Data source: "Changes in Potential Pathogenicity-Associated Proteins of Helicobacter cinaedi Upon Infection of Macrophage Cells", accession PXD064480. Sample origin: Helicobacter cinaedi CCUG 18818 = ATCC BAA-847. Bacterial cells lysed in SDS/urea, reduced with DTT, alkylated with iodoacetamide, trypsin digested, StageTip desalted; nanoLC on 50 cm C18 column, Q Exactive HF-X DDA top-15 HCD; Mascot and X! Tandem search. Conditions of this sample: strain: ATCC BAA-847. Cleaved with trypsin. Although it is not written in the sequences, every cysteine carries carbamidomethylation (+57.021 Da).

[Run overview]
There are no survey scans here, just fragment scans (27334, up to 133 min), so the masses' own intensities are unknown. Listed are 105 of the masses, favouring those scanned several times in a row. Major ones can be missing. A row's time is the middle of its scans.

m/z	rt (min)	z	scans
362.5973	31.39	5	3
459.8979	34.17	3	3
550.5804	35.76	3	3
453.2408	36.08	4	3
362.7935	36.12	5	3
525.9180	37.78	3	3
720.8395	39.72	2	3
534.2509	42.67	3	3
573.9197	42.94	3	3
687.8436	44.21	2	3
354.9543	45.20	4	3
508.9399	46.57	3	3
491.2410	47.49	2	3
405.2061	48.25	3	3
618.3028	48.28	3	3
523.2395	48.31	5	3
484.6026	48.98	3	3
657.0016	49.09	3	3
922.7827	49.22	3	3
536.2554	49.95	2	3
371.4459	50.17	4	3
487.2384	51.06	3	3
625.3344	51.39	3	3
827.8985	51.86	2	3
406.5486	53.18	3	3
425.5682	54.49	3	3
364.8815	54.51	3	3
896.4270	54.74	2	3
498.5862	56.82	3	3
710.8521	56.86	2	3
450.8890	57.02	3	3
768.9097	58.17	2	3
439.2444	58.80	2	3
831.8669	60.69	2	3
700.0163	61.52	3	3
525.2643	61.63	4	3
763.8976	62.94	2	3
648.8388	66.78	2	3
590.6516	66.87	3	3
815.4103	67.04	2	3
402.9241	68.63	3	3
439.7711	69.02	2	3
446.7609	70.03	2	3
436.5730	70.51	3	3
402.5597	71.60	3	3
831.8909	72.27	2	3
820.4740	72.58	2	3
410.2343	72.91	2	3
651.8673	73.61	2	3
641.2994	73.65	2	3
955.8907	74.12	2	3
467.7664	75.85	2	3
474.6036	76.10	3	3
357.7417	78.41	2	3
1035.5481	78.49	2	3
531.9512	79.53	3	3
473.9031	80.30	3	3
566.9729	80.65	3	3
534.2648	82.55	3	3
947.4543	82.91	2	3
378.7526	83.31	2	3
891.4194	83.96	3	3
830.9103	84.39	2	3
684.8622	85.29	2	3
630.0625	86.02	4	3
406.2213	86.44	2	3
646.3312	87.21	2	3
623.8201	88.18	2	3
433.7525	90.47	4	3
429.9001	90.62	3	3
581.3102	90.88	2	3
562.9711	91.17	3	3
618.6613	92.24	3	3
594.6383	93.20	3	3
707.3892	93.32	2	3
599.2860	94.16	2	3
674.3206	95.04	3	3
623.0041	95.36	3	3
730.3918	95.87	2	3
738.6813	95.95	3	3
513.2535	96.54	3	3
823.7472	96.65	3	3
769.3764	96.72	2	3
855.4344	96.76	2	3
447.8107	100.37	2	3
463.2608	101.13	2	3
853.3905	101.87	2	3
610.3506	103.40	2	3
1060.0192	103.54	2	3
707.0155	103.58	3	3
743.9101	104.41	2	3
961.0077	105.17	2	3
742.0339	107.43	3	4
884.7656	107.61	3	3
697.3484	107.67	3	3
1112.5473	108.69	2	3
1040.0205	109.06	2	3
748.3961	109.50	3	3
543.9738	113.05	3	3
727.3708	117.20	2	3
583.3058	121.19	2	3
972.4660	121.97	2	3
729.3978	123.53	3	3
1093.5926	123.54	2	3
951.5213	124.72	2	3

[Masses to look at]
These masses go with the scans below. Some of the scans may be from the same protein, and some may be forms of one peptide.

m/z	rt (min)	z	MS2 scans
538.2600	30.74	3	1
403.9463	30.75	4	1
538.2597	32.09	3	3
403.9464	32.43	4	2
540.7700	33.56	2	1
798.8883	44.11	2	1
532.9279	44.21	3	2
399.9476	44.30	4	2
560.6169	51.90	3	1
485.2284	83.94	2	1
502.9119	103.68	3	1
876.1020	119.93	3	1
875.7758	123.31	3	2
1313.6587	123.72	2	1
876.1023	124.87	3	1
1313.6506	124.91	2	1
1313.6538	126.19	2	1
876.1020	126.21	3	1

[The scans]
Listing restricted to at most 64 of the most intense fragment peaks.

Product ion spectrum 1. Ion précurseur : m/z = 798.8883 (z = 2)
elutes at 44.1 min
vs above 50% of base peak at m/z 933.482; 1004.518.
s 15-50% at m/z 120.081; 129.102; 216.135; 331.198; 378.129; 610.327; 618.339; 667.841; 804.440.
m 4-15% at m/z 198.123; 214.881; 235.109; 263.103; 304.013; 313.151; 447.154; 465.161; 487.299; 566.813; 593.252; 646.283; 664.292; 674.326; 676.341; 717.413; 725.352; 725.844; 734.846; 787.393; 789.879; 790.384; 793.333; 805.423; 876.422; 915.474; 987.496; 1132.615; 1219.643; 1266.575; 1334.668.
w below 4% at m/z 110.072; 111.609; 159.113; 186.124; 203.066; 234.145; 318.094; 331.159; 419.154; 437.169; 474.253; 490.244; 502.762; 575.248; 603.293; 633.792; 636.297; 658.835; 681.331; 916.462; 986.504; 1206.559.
Marked peaks: imm. F 120.081, y1-18 129.102, internal-DS 203.066, y2-18 216.135, y2 234.145, a2 235.109, b2 263.103, internal-DSK-18 313.151, internal-DDS 318.094, internal-DSK 331.159, y3 331.198, b3 378.129, a4 437.169, b4-18 447.154, b4 465.161, internal-SVMR 474.253, y4 487.299, y9^2+ 502.762, y10^2+ 566.813, b5-18 575.248, b5 593.252, y11^2+ 610.327, y5 618.339, b11^2+ 633.792, a6 636.297, b6-18 646.283, y12-18^2+ 658.835, b6 664.292, y12^2+ 667.841, y6 717.413, y13^2+ 725.352, precursor-18^2+ 789.879, precursor-18^2+ M+1 790.384, b7 793.333, y7 804.440, y8-18 915.474, y8-17 916.462, y8 933.482, y9-18 986.504, y9-17 987.496, y9 1004.518, y10 1132.615, y11 1219.643, b11 1266.575, y12 1334.668
Ranking:
1. FDDSKAESVMRPSK	firm, 99%

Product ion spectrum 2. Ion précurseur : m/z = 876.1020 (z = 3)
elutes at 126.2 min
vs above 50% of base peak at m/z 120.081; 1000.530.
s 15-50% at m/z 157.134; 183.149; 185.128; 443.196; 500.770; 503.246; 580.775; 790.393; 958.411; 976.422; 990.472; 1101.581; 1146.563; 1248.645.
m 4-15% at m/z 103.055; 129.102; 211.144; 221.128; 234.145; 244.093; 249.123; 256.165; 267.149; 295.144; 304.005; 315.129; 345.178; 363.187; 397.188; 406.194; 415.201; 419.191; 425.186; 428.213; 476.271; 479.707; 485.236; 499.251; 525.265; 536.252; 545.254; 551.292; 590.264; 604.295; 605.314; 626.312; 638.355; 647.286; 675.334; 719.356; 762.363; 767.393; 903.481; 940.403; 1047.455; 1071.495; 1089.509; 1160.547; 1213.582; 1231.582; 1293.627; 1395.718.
Marked peaks: imm. F 120.081, y1-18 129.102, a2 157.134, internal-PI-28 183.149, b2 185.128, internal-PI 211.144, internal-FT-28 221.128, y2 234.145, internal-N(deam)Q 244.093, internal-FT 249.123, b3 256.165, internal-FF-28 267.149, internal-FF 295.144, internal-AN(deam)Q 315.129, y3-18 345.178, y3 363.187, internal-LAN(deam)Q 428.213, y4 476.271, b5 499.251, y9^2+ 500.770, internal-PIANE 525.265, y10^2+ 551.292, y5 605.314, y6 719.356, y7 790.393, y8 903.481, b10-18 958.411, b10 976.422, y9 1000.530, b11-18 1071.495, b11 1089.509, y10 1101.581, b12 1160.547, b13 1231.582, y11 1248.645, y12 1395.718
Ranking:
1. ALAN(deam)QSTDSSIAAFFTPIANELESK	good, 90%
2. ALANQ(deam)STDSSIAAFFTPIANELESK	speculative, 5%
Same sequence; the site is what is uncertain.

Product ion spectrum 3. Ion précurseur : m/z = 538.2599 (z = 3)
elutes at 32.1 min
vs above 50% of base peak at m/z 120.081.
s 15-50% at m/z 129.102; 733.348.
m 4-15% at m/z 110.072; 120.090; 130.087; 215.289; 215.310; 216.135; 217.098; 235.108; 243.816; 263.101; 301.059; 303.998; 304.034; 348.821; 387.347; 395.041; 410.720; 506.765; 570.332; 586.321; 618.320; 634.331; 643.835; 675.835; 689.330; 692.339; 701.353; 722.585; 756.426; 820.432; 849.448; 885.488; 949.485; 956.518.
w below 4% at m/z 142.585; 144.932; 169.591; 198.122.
Relative to scan 1, the neutral mass is about 16.00 Da heavier. Recurring here: scan 1's b2. Moved by the same mass, divided by the ion's charge: that scan's y5 to 634.331, y7 to 820.432, y11^2+ to 618.320, y12^2+ to 675.835, y13^2+ to 733.348.
Marked peaks: imm. F 120.081, y1-18 129.102, y1-17 130.087, y2-18 216.135, a2 235.108, b2 263.101, y7^2+ 410.720, y5-64 570.332, y11-64^2+ 586.321, y11^2+ 618.320, y5 634.331, y12-64^2+ 643.835, y12^2+ 675.835, y13-64^2+ 701.353, y13^2+ 733.348, y7 820.432, y9-64 956.518
Ranking:
1. FDDSKAESVM(ox)RPSK	good, 90%

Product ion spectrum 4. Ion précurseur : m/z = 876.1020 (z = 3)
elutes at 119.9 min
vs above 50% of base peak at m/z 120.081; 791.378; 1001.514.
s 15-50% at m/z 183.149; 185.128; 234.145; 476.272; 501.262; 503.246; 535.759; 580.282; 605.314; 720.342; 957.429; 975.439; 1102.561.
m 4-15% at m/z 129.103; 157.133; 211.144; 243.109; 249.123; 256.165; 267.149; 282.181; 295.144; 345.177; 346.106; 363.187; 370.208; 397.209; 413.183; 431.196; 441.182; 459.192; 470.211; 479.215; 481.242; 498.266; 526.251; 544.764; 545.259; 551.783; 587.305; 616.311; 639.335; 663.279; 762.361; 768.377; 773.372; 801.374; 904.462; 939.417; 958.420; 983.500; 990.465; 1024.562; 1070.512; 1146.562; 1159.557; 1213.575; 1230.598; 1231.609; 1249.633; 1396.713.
Same precursor as scan 2, but 6 min earlier. A modification may sit on another residue here, which would move the fragments between the two sites. The peaks in common include that scan's b2, b3, y2, y3, y4 and y5.
Marked peaks: imm. F 120.081, y1-18 129.103, a2 157.133, internal-PI-28 183.149, b2 185.128, internal-PI 211.144, y2 234.145, internal-NQ 243.109, internal-FT 249.123, b3 256.165, internal-FF-28 267.149, internal-PIA 282.181, internal-FF 295.144, y3-18 345.177, y3 363.187, b4 370.208, internal-PIAN(deam) 397.209, y4 476.272, b5-17 481.242, b5 498.266, y9^2+ 501.262, internal-PIAN(deam)E 526.251, y10^2+ 551.783, y5-18 587.305, y5 605.314, y11-18^2+ 616.311, internal-PIAN(deam)EL 639.335, y6 720.342, y7-18 773.372, y7 791.378, b8 801.374, y8 904.462, b10-18 957.429, b10 975.439, y9-18 983.500, y9 1001.514, b11-18 1070.512, y10 1102.561, b12 1159.557, b13-17 1213.575, b13 1230.598, y11-18 1231.609, y11 1249.633
Ranking:
1. ALANQSTDSSIAAFFTPIAN(deam)ELESK	firm, 99%

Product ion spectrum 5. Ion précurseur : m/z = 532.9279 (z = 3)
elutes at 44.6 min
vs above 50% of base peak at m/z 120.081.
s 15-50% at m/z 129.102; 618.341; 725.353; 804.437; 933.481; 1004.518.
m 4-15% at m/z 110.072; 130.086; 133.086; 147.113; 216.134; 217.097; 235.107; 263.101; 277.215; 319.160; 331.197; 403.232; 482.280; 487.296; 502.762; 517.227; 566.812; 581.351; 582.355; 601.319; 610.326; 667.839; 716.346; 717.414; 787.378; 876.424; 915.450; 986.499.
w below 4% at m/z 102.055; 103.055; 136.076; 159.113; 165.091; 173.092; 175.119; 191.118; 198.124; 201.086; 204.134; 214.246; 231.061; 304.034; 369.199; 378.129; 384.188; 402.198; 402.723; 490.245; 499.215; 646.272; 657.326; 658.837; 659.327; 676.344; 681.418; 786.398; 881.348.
The same neutral mass as scan 1, in a different charge state and at about the same time. The peaks in common include that scan's y7, y8, y9, y9^2+, y10^2+, y11^2+, y12^2+ and y13^2+.
Marked peaks: imm. E 102.055, imm. F 120.081, y1-18 129.102, y1-17 130.086, y1 147.113, internal-AE-28 173.092, internal-AE 201.086, y2-18 216.134, internal-DD 231.061, a2 235.107, b2 263.101, y3 331.197, b3 378.129, internal-DSKA 402.198, y7^2+ 402.723, y4 487.296, y9^2+ 502.762, y10^2+ 566.812, y11^2+ 610.326, y5 618.341, y12-18^2+ 658.837, y12-17^2+ 659.327, y12^2+ 667.839, y13-18^2+ 716.346, y13^2+ 725.353, y7 804.437, y8 933.481, y9-18 986.499, y9 1004.518
Ranking:
1. FDDSKAESVMRPSK	firm, 99%

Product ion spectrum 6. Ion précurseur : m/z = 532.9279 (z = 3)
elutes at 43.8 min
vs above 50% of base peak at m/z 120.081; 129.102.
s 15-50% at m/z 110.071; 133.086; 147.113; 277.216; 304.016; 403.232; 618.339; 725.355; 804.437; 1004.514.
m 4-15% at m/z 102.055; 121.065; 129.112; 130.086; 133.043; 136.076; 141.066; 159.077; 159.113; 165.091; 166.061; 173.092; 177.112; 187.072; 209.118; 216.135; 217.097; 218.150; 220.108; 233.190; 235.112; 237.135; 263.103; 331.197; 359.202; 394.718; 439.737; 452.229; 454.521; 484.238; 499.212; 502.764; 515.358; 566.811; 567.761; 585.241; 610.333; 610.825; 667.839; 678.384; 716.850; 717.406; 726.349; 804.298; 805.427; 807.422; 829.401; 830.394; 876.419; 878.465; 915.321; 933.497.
The same precursor as scan 5. Recurring here: that scan's y5, y7, y9, y9^2+, y10^2+, y11^2+, y12^2+ and y13^2+.
Marked peaks: imm. E 102.055, imm. F 120.081, y1-18 129.102, imm. R 129.112, y1-17 130.086, y1 147.113, y2-18 216.135, b2 263.103, y3 331.197, y9^2+ 502.764, y10^2+ 566.811, y11^2+ 610.333, y5 618.339, y12^2+ 667.839, y6 717.406, y13^2+ 725.355, y7 804.437, y9 1004.514
Ranking:
1. FDDSKAESVMRPSK	firm, 99%

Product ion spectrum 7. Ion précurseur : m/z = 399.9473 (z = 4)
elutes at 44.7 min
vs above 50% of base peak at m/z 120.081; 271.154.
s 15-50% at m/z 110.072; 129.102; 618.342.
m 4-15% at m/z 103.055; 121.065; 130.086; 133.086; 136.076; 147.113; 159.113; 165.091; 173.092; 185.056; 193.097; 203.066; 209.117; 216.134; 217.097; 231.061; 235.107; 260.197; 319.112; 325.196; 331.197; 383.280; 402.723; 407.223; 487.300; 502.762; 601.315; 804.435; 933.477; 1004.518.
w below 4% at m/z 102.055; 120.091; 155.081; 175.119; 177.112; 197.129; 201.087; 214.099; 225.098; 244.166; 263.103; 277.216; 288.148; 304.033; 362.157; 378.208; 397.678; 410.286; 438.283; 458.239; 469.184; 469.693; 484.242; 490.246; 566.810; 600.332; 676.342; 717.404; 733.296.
Same neutral mass as scan 5, in a different charge state and at about the same time. Recurring here: scan 5's y4, y5, y7, y7^2+, y8, y9, y9^2+ and y10^2+.
Marked peaks: imm. E 102.055, imm. F 120.081, y1-18 129.102, y1-17 130.086, y1 147.113, internal-AE-28 173.092, internal-DS-18 185.056, internal-AE 201.087, internal-DS 203.066, y2-18 216.134, internal-DD 231.061, a2 235.107, b2 263.103, internal-MR 288.148, y3 331.197, y10^3+ 378.208, y7^2+ 402.723, y11^3+ 407.223, y8-18^2+ 458.239, y4 487.300, y9^2+ 502.762, y10^2+ 566.810, y5-18 600.332, y5-17 601.315, y5 618.342, y6 717.404, y7 804.435, y8 933.477, y9 1004.518
Ranking:
1. FDDSKAESVMRPSK	firm, 99%

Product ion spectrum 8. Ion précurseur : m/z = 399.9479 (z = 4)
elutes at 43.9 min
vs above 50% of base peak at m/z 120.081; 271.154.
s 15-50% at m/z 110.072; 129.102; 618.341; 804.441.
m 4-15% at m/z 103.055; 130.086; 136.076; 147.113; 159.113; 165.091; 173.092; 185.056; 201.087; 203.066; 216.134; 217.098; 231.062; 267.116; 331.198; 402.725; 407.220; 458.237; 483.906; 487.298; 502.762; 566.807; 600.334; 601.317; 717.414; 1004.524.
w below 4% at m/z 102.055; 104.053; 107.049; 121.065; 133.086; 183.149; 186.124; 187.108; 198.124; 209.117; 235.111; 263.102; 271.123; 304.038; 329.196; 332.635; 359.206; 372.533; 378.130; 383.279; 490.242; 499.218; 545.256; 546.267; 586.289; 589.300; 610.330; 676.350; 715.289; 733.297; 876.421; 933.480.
The same neutral mass as scan 1, in a different charge state and at about the same time. Shared peaks include scan 1's y5, y6, y7, y8, y9, y9^2+, y10^2+ and y11^2+.
Marked peaks: imm. E 102.055, imm. M 104.053, imm. F 120.081, y1-18 129.102, y1-17 130.086, y1 147.113, internal-SV-28 159.113, internal-AE-28 173.092, internal-DS-18 185.056, internal-SV 187.108, internal-AE 201.087, internal-DS 203.066, y2-18 216.134, internal-DD 231.062, a2 235.111, b2 263.102, y3 331.198, y6^2+ 359.206, b3 378.130, y7^2+ 402.725, y11^3+ 407.220, y8-18^2+ 458.237, y13^3+ 483.906, y4 487.298, y9^2+ 502.762, y10^2+ 566.807, y5-18 600.334, y5-17 601.317, y11^2+ 610.330, y5 618.341, y6 717.414, y7 804.441, y8 933.480, y9 1004.524
Ranking:
1. FDDSKAESVMRPSK	firm, 99%

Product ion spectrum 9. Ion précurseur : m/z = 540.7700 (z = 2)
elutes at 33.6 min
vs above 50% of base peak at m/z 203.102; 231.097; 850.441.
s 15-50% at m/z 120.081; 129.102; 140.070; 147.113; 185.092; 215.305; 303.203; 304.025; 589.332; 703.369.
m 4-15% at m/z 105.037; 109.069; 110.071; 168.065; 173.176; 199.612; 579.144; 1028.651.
Marked peaks: imm. F 120.081, y1-18 129.102, y1 147.113, a2 203.102, b2 231.097, y3 303.203, y6 589.332, y7 703.369, y8 850.441
Ranking:
1. TEFNSAQGVK	firm, 99%

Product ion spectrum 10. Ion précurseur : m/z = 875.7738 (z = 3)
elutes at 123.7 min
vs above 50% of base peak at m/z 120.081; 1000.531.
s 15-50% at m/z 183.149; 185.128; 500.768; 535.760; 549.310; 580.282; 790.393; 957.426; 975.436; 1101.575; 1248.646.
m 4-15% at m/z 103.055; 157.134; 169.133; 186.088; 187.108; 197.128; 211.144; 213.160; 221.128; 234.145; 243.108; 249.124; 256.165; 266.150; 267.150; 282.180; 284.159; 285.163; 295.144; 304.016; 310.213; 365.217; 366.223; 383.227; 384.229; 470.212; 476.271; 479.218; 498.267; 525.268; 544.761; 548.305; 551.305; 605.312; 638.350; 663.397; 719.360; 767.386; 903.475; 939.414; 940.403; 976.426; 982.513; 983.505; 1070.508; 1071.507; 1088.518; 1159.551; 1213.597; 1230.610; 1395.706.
Relative to scan 2, this peptide measures about 0.98 Da lighter. Shared peaks include scan 2's y6, y7, y8, y9, y9^2+, y10, y11 and y12. Shifted by that mass: that scan's b5 to 498.267, b10 to 975.436, b11 to 1088.518, b12 to 1159.551.
Marked peaks: imm. F 120.081, a2 157.134, internal-PI-28 183.149, b2 185.128, internal-AN 186.088, internal-PI 211.144, internal-FT-28 221.128, y2 234.145, internal-NQ 243.108, internal-FT 249.124, b3 256.165, internal-FF-28 267.150, internal-PIA 282.180, internal-FF 295.144, internal-TPIA 383.227, y4 476.271, b5 498.267, y9^2+ 500.768, internal-PIANE 525.268, y5 605.312, internal-PIANEL 638.350, y6 719.360, y7 790.393, y8 903.475, b10-18 957.426, b10 975.436, y9-18 982.513, y9-17 983.505, y9 1000.531, b11-18 1070.508, b11-18 M+1 1071.507, b11 1088.518, y10 1101.575, b12 1159.551, y11 1248.646, y12 1395.706
Ranking:
1. ALANQSTDSSIAAFFTPIANELESK	firm, 99%

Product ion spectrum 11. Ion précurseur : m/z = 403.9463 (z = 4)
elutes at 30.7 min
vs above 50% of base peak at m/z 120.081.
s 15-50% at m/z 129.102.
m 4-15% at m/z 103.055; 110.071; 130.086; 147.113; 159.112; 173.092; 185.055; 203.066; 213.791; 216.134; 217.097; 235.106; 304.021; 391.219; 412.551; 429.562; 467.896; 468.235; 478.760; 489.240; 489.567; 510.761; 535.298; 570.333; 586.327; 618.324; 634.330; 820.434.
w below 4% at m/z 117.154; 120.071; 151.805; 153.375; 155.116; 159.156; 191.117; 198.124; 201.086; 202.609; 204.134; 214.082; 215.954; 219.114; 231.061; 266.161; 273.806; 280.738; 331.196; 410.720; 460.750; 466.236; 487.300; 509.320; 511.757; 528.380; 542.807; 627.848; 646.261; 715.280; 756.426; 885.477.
The same neutral mass as scan 3, at another charge. Recurring here: scan 3's y5, y7, y7^2+ and y11^2+.
Marked peaks: imm. F 120.081, y1-18 129.102, y1-17 130.086, y1 147.113, internal-AE-28 173.092, internal-DS-18 185.055, internal-AE 201.086, internal-DS 203.066, y2-18 216.134, internal-DD 231.061, a2 235.106, y3 331.196, y7^2+ 410.720, y11^3+ 412.551, y8-18^2+ 466.236, y9-64^2+ 478.760, y4 487.300, y13^3+ 489.240, y9^2+ 510.761, y5-64 570.333, y11-64^2+ 586.327, y11^2+ 618.324, y5 634.330, y7 820.434, y8-64 885.477
Ranking:
1. FDDSKAESVM(ox)RPSK	firm, 99%

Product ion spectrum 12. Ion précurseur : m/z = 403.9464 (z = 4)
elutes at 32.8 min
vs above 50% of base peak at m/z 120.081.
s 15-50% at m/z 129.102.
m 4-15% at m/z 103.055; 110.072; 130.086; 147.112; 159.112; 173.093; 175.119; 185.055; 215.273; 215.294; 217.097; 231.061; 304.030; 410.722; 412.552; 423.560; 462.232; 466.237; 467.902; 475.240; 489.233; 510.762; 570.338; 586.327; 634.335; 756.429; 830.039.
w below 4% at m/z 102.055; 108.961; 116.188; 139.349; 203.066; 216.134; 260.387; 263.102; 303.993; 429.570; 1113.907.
The same precursor as scan 11, but 2 min later. Shared peaks include that scan's y1, y5, y7^2+, y9^2+, y11^3+ and y13^3+.
Marked peaks: imm. E 102.055, imm. F 120.081, y1-18 129.102, y1-17 130.086, y1 147.112, internal-DS-18 185.055, internal-DS 203.066, y2-18 216.134, internal-DD 231.061, b2 263.102, y7^2+ 410.722, y11^3+ 412.552, y8-18^2+ 466.237, y8^2+ 475.240, y13^3+ 489.233, y9^2+ 510.762, y5-64 570.338, y5 634.335
Ranking:
1. FDDSKAESVM(ox)RPSK	firm, 99%

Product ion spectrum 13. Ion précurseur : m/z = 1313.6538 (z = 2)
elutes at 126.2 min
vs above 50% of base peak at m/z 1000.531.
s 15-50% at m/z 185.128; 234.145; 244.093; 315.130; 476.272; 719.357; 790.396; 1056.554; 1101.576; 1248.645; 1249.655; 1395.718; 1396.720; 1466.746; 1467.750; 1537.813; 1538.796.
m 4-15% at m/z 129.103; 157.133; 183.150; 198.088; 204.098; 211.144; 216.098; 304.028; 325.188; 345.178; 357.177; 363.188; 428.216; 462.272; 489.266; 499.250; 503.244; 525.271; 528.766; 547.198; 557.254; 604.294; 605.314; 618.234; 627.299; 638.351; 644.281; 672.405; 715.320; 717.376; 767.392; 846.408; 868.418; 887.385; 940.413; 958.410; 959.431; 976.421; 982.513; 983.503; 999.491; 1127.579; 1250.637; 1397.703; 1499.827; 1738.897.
Same neutral mass as scan 2, in a different charge state and at about the same time. Recurring here: that scan's y4, y5, y6, y7, y9, y10, y11 and y12.
Marked peaks: y1-18 129.103, a2 157.133, internal-PI-28 183.150, b2 185.128, internal-QS-18 198.088, internal-PI 211.144, internal-QS 216.098, y2 234.145, internal-N(deam)Q 244.093, internal-AN(deam)Q 315.130, y3-18 345.178, internal-NEL 357.177, y3 363.188, internal-LAN(deam)Q 428.216, y4 476.272, b5 499.250, y5 605.314, internal-PIANEL 638.351, y6 719.357, y7 790.396, b10-18 958.410, b10 976.421, y9-18 982.513, y9-17 983.503, y9 1000.531, y10 1101.576, y11 1248.645, y11 M+1 1249.655, y12 1395.718, y12 M+1 1396.720, y13 1466.746, y13 M+1 1467.750
Ranking:
1. ALAN(deam)QSTDSSIAAFFTPIANELESK	good, 90%
2. ALANQ(deam)STDSSIAAFFTPIANELESK	speculative, 5%
Same sequence; the site is what is uncertain.

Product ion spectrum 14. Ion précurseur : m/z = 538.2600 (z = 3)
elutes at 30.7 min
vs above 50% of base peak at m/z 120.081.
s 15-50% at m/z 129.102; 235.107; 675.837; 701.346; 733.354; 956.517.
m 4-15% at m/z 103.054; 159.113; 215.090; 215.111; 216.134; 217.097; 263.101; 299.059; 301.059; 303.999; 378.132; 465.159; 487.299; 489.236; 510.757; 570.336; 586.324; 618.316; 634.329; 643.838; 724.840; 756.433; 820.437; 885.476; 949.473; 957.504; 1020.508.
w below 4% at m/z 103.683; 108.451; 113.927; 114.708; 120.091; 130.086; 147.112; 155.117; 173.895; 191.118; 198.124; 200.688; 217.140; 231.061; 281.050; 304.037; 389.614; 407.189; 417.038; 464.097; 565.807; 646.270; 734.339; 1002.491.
Same precursor as scan 3. Shared peaks include scan 3's b2, y5, y7, y11^2+, y12^2+ and y13^2+.
Marked peaks: imm. F 120.081, y1-18 129.102, y1-17 130.086, y1 147.112, y2-18 216.134, y2-18 M+1 217.140, internal-DD 231.061, a2 235.107, b2 263.101, b3 378.132, b4 465.159, y4 487.299, y13^3+ 489.236, y9^2+ 510.757, y10-18^2+ 565.807, y5-64 570.336, y11-64^2+ 586.324, y11^2+ 618.316, y5 634.329, y12-64^2+ 643.838, y12^2+ 675.837, y13-64^2+ 701.346, y13^2+ 733.354, y7-64 756.433, y7 820.437, y8-64 885.476, y8 949.473, y9-64 956.517, y9-18 1002.491, y9 1020.508
Ranking:
1. FDDSKAESVM(ox)RPSK	firm, 99%

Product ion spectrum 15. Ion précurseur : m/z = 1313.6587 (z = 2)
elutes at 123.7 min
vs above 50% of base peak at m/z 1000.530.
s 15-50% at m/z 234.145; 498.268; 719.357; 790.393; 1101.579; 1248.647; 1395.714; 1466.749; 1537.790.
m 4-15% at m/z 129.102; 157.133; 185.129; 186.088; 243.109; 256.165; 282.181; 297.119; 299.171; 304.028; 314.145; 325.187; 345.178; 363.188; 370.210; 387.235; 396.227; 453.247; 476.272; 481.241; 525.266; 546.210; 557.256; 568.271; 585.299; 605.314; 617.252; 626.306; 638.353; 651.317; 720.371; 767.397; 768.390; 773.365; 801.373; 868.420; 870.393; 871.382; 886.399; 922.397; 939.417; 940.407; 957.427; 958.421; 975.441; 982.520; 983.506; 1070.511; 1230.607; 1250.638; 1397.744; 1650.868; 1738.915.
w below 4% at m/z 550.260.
Marked peaks: y1-18 129.102, a2 157.133, b2 185.129, internal-AN 186.088, y2 234.145, internal-NQ 243.109, b3 256.165, internal-PIA 282.181, internal-LAN 299.171, internal-ANQ 314.145, y3-18 345.178, y3 363.188, b4 370.210, internal-PIAN 396.227, y4 476.272, b5-17 481.241, b5 498.268, internal-PIANE 525.266, b6-17 568.271, b6 585.299, y5 605.314, internal-PIANEL 638.353, y6 719.357, y7-17 773.365, y7 790.393, b8 801.373, b9-18 870.393, b9-17 871.382, b10-18 957.427, b10 975.441, y9-18 982.520, y9-17 983.506, y9 1000.530, b11-18 1070.511, y10 1101.579, b13 1230.607, y11 1248.647, y12 1395.714, y13 1466.749, y14 1537.790, y15 1650.868
Ranking:
1. ALANQSTDSSIAAFFTPIANELESK isolated at M+1	firm, 99%

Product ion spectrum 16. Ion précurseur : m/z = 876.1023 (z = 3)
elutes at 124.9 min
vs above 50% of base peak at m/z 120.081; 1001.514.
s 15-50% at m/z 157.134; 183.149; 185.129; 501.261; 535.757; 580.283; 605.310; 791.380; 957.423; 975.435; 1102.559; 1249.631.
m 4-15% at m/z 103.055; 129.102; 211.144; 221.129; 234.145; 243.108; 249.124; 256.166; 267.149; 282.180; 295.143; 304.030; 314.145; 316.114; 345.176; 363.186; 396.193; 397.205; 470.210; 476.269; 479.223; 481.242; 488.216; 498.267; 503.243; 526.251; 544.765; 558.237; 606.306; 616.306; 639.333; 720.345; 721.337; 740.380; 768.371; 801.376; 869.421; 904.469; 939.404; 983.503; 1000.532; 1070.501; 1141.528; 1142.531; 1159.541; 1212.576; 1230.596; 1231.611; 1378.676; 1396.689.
Same precursor as scan 2. A modification may sit on another residue here, which would move the fragments between the two sites. Recurring here: scan 2's b2, b3, y2, y3, y4 and y5.
Marked peaks: imm. F 120.081, y1-18 129.102, a2 157.134, internal-PI-28 183.149, b2 185.129, internal-PI 211.144, internal-FT-28 221.129, y2 234.145, internal-NQ 243.108, internal-FT 249.124, b3 256.166, internal-FF-28 267.149, internal-PIA 282.180, internal-FF 295.143, internal-ANQ 314.145, internal-AN(deam)E 316.114, y3-18 345.176, y3 363.186, y7^2+ 396.193, internal-PIAN(deam) 397.205, y4 476.269, b5-17 481.242, b5 498.267, y9^2+ 501.261, internal-PIAN(deam)E 526.251, y5 605.310, y11-18^2+ 616.306, internal-PIAN(deam)EL 639.333, y6 720.345, y7 791.380, b8 801.376, y8 904.469, b10-18 957.423, b10 975.435, y9-18 983.503, y9 1001.514, b11-18 1070.501, y10 1102.559, b12-17 1142.531, b12 1159.541, b13-18 1212.576, b13 1230.596, y11-18 1231.611, y11 1249.631, y12-18 1378.676, y12 1396.689
Ranking:
1. ALANQSTDSSIAAFFTPIAN(deam)ELESK	firm, 98%

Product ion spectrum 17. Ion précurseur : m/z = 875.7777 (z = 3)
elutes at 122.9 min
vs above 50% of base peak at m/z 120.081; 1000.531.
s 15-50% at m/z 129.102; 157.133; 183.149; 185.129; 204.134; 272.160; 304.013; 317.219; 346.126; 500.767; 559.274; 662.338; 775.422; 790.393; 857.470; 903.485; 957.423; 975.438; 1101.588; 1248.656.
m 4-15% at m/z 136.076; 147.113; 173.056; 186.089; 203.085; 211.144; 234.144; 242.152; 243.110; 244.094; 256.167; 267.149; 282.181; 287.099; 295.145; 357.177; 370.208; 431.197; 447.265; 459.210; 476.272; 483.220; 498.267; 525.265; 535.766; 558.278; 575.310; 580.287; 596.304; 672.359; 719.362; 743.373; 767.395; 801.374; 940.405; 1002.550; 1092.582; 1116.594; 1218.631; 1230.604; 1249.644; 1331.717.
The same precursor as scan 10. Shared peaks include that scan's y4, y6, y7, y8, y9, y9^2+, y10 and y11.
Marked peaks: imm. F 120.081, y1-18 129.102, y1 147.113, a2 157.133, internal-PI-28 183.149, b2 185.129, internal-AN 186.089, internal-PI 211.144, y2 234.144, internal-NQ 243.110, internal-NE 244.094, b3 256.167, internal-FF-28 267.149, internal-SIA 272.160, internal-PIA 282.181, internal-FF 295.145, internal-NEL 357.177, b4 370.208, internal-ELES 459.210, y4 476.272, b5 498.267, y9^2+ 500.767, internal-PIANE 525.265, y6 719.362, y7 790.393, b8 801.374, y8 903.485, b10-18 957.423, b10 975.438, y9 1000.531, y10 1101.588, b13 1230.604, y11 1248.656
Ranking:
1. ALANQSTDSSIAAFFTPIANELESK	firm, 99%

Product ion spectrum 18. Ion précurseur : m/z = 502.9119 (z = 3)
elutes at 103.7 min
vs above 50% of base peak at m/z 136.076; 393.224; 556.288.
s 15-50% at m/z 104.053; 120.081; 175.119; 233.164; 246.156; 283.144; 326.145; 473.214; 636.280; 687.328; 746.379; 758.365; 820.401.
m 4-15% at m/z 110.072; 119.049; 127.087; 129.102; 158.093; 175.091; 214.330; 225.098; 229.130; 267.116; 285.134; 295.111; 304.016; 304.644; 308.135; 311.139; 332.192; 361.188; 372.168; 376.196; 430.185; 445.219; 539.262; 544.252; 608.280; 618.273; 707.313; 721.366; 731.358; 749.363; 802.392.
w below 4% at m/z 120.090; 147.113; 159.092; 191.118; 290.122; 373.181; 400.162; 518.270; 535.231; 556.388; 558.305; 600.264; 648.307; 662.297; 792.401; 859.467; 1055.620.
Marked peaks: imm. M 104.053, imm. H 110.072, imm. F 120.081, imm. Y 136.076, y1-17 158.093, y1 175.119, internal-SH 225.098, y2-17 229.130, y2 246.156, internal-MY-28 267.116, internal-FY-28 283.144, internal-HF 285.134, internal-MY 295.111, b3-18 308.135, internal-FY 311.139, b3 326.145, internal-SHF 372.168, y3-17 376.196, y3 393.224, a4 445.219, b4 473.214, internal-SHFY 535.231, y4-17 539.262, y4 556.288, a5 608.280, b5-18 618.273, b5 636.280, y5 687.328, a6 721.366, b6-18 731.358, b6 749.363, y6 758.365, a7 792.401, b7-18 802.392, b7 820.401
Ranking:
1. TSHFYLAMYFAR	firm, 99%
Probable second peptide in the scan: FLDLWNAK (2+), giving y1 147.113, y3 332.192, y4 518.270, y6 746.379, y7 859.467

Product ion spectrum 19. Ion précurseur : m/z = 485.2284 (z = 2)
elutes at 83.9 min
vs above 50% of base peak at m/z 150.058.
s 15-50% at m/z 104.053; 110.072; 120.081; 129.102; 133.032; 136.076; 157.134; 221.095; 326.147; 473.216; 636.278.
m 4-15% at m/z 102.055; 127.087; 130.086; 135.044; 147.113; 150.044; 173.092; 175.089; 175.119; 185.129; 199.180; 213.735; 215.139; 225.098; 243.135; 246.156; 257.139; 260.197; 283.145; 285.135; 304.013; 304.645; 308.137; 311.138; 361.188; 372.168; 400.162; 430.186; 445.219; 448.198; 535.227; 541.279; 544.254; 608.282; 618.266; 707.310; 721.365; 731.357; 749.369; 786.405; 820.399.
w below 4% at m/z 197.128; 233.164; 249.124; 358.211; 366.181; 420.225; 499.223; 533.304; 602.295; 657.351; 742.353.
Against scan 18, the neutral mass is about 537.27 Da lighter. Shared peaks include that scan's b3, b4, b5, b6 and b7. Moved by the same mass: that scan's y5 to 150.058 (y1 here), y6 to 221.095 (y2 here).
Marked peaks: imm. M 104.053, imm. H 110.072, imm. F 120.081, imm. Y 136.076, y1 150.058, internal-LA-28 157.134, internal-LA 185.129, y2 221.095, internal-SH 225.098, internal-HF-28 257.139, internal-FY-28 283.145, internal-HF 285.135, b3-18 308.137, internal-FY 311.138, b3 326.147, b6-18^2+ 366.181, internal-SHF 372.168, a4 445.219, internal-HFY 448.198, b4 473.216, internal-SHFY 535.227, a5 608.282, b5-18 618.266, b5 636.278, a6 721.365, b6-18 731.357, b6 749.369, b7 820.399
Ranking:
1. TSHFYLAM	firm, 98%

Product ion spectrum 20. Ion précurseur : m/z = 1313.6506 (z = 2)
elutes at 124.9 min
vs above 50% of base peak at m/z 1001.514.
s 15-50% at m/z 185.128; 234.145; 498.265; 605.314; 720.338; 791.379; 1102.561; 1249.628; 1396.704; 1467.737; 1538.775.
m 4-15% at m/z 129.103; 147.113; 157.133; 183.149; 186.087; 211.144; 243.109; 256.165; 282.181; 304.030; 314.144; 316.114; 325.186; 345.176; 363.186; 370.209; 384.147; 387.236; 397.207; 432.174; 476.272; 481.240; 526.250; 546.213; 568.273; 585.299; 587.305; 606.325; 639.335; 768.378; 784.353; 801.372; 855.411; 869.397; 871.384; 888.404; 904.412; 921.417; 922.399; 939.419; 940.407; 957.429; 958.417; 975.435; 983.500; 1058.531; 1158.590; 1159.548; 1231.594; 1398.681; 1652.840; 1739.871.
The same neutral mass as scan 16, in a different charge state and at about the same time. The peaks in common include scan 16's y4, y5, y6, y7, y9, y10, y11 and y12.
Marked peaks: y1-18 129.103, y1 147.113, a2 157.133, internal-PI-28 183.149, b2 185.128, internal-AN 186.087, internal-PI 211.144, y2 234.145, internal-NQ 243.109, b3 256.165, internal-PIA 282.181, internal-ANQ 314.144, internal-AN(deam)E 316.114, y3-18 345.176, y3 363.186, b4 370.209, internal-PIAN(deam) 397.207, internal-QSTD 432.174, y4 476.272, b5-17 481.240, b5 498.265, internal-PIAN(deam)E 526.250, b6-17 568.273, b6 585.299, y5-18 587.305, y5 605.314, internal-PIAN(deam)EL 639.335, y6 720.338, b8-17 784.353, y7 791.379, b8 801.372, b9-17 871.384, b9 888.404, b10-18 957.429, b10-17 958.417, b10 975.435, y9-18 983.500, y9 1001.514, y10 1102.561, b12 1159.548, y11 1249.628, y12 1396.704, y13 1467.737, y14 1538.775
Ranking:
1. ALANQSTDSSIAAFFTPIAN(deam)ELESK	firm, 99%

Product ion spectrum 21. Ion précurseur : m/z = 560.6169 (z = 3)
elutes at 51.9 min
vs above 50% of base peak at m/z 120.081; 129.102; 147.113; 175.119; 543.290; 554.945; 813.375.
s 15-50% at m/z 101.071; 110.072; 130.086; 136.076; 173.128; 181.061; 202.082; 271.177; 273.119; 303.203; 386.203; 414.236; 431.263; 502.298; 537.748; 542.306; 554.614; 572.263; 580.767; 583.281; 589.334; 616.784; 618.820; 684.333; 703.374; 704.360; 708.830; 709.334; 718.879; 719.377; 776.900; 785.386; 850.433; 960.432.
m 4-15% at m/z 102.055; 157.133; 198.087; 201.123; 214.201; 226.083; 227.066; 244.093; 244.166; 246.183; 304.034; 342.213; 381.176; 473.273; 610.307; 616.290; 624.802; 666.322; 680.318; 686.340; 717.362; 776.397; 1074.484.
Compared with scan 9, the neutral mass is about 599.30 Da heavier. The peaks in common include scan 9's y1, y3, y6, y7 and y8.
Marked peaks: a1 101.071, imm. E 102.055, imm. F 120.081, y1-18 129.102, y1-17 130.086, y1 147.113, internal-SI-28 173.128, internal-SI 201.123, internal-NS 202.082, b2-18 226.083, b2-17 227.066, b2 244.093, y2 246.183, internal-NSA 273.119, y3 303.203, y4-17 414.236, y4 431.263, y5 502.298, b9-17^2+ 537.748, precursor-18^3+ 554.614, precursor-17^3+ 554.945, b10-18^2+ 580.767, b5-17 583.281, y6 589.334, y11-17^2+ 610.307, b11-18^2+ 616.290, b11-17^2+ 616.784, y11^2+ 618.820, b12-18^2+ 680.318, b6-17 684.333, y7-17 686.340, y7 703.374, b13-18^2+ 708.830, b13-18^2+ M+1 709.334, y13^2+ 718.879, y13^2+ M+1 719.377, y14^2+ 776.397, y14^2+ M+1 776.900, b7-17 813.375, y8 850.433, b8-17 960.432, b9-17 1074.484
Ranking:
1. QDSIRTEFNSAQGVK	firm, 99%

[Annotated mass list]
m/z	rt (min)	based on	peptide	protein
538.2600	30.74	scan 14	FDDSKAESVM(ox)RPSK	Isocitrate dehydrogenase [NADP] (A0AAI8MQD2)
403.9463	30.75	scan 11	FDDSKAESVM(ox)RPSK	Isocitrate dehydrogenase [NADP] (A0AAI8MQD2)
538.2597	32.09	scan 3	FDDSKAESVM(ox)RPSK	Isocitrate dehydrogenase [NADP] (A0AAI8MQD2)
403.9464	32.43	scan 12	FDDSKAESVM(ox)RPSK	Isocitrate dehydrogenase [NADP] (A0AAI8MQD2)
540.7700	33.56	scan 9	TEFNSAQGVK	Isocitrate dehydrogenase [NADP] (A0AAI8MQD2)
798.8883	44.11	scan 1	FDDSKAESVMRPSK	Isocitrate dehydrogenase [NADP] (A0AAI8MQD2)
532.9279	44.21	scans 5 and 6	FDDSKAESVMRPSK	Isocitrate dehydrogenase [NADP] (A0AAI8MQD2)
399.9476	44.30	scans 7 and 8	FDDSKAESVMRPSK	Isocitrate dehydrogenase [NADP] (A0AAI8MQD2)
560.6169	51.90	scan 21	QDSIRTEFNSAQGVK	Isocitrate dehydrogenase [NADP] (A0AAI8MQD2)
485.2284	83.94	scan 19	TSHFYLAM	Isocitrate dehydrogenase [NADP] (A0AAI8MQD2)
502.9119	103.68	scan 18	TSHFYLAMYFAR	Isocitrate dehydrogenase [NADP] (A0AAI8MQD2)
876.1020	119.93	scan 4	ALANQSTDSSIAAFFTPIAN(deam)ELESK	Isocitrate dehydrogenase [NADP] (A0AAI8MQD2)
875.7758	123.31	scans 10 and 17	ALANQSTDSSIAAFFTPIANELESK	Isocitrate dehydrogenase [NADP] (A0AAI8MQD2)
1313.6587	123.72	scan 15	ALANQSTDSSIAAFFTPIANELESK isolated at M+1	Isocitrate dehydrogenase [NADP] (A0AAI8MQD2)
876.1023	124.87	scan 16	ALANQSTDSSIAAFFTPIAN(deam)ELESK	Isocitrate dehydrogenase [NADP] (A0AAI8MQD2)
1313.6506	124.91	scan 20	ALANQSTDSSIAAFFTPIAN(deam)ELESK	Isocitrate dehydrogenase [NADP] (A0AAI8MQD2)
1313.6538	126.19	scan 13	ALAN(deam)QSTDSSIAAFFTPIANELESK (site uncertain)	Isocitrate dehydrogenase [NADP] (A0AAI8MQD2)
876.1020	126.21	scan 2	ALAN(deam)QSTDSSIAAFFTPIANELESK (site uncertain)	Isocitrate dehydrogenase [NADP] (A0AAI8MQD2)

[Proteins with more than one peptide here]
- Scans 1, 2, 3, 4, 5, 6, 7, 8, 9, 10, 11, 12, 13, 14, 15, 16, 17, 18, 19, 20 and 21: 6 peptides of Isocitrate dehydrogenase [NADP] (HCBAA847_2314, A0AAI8MQD2). These scans cover residues 649-700 and 709-722 of its 734 residues.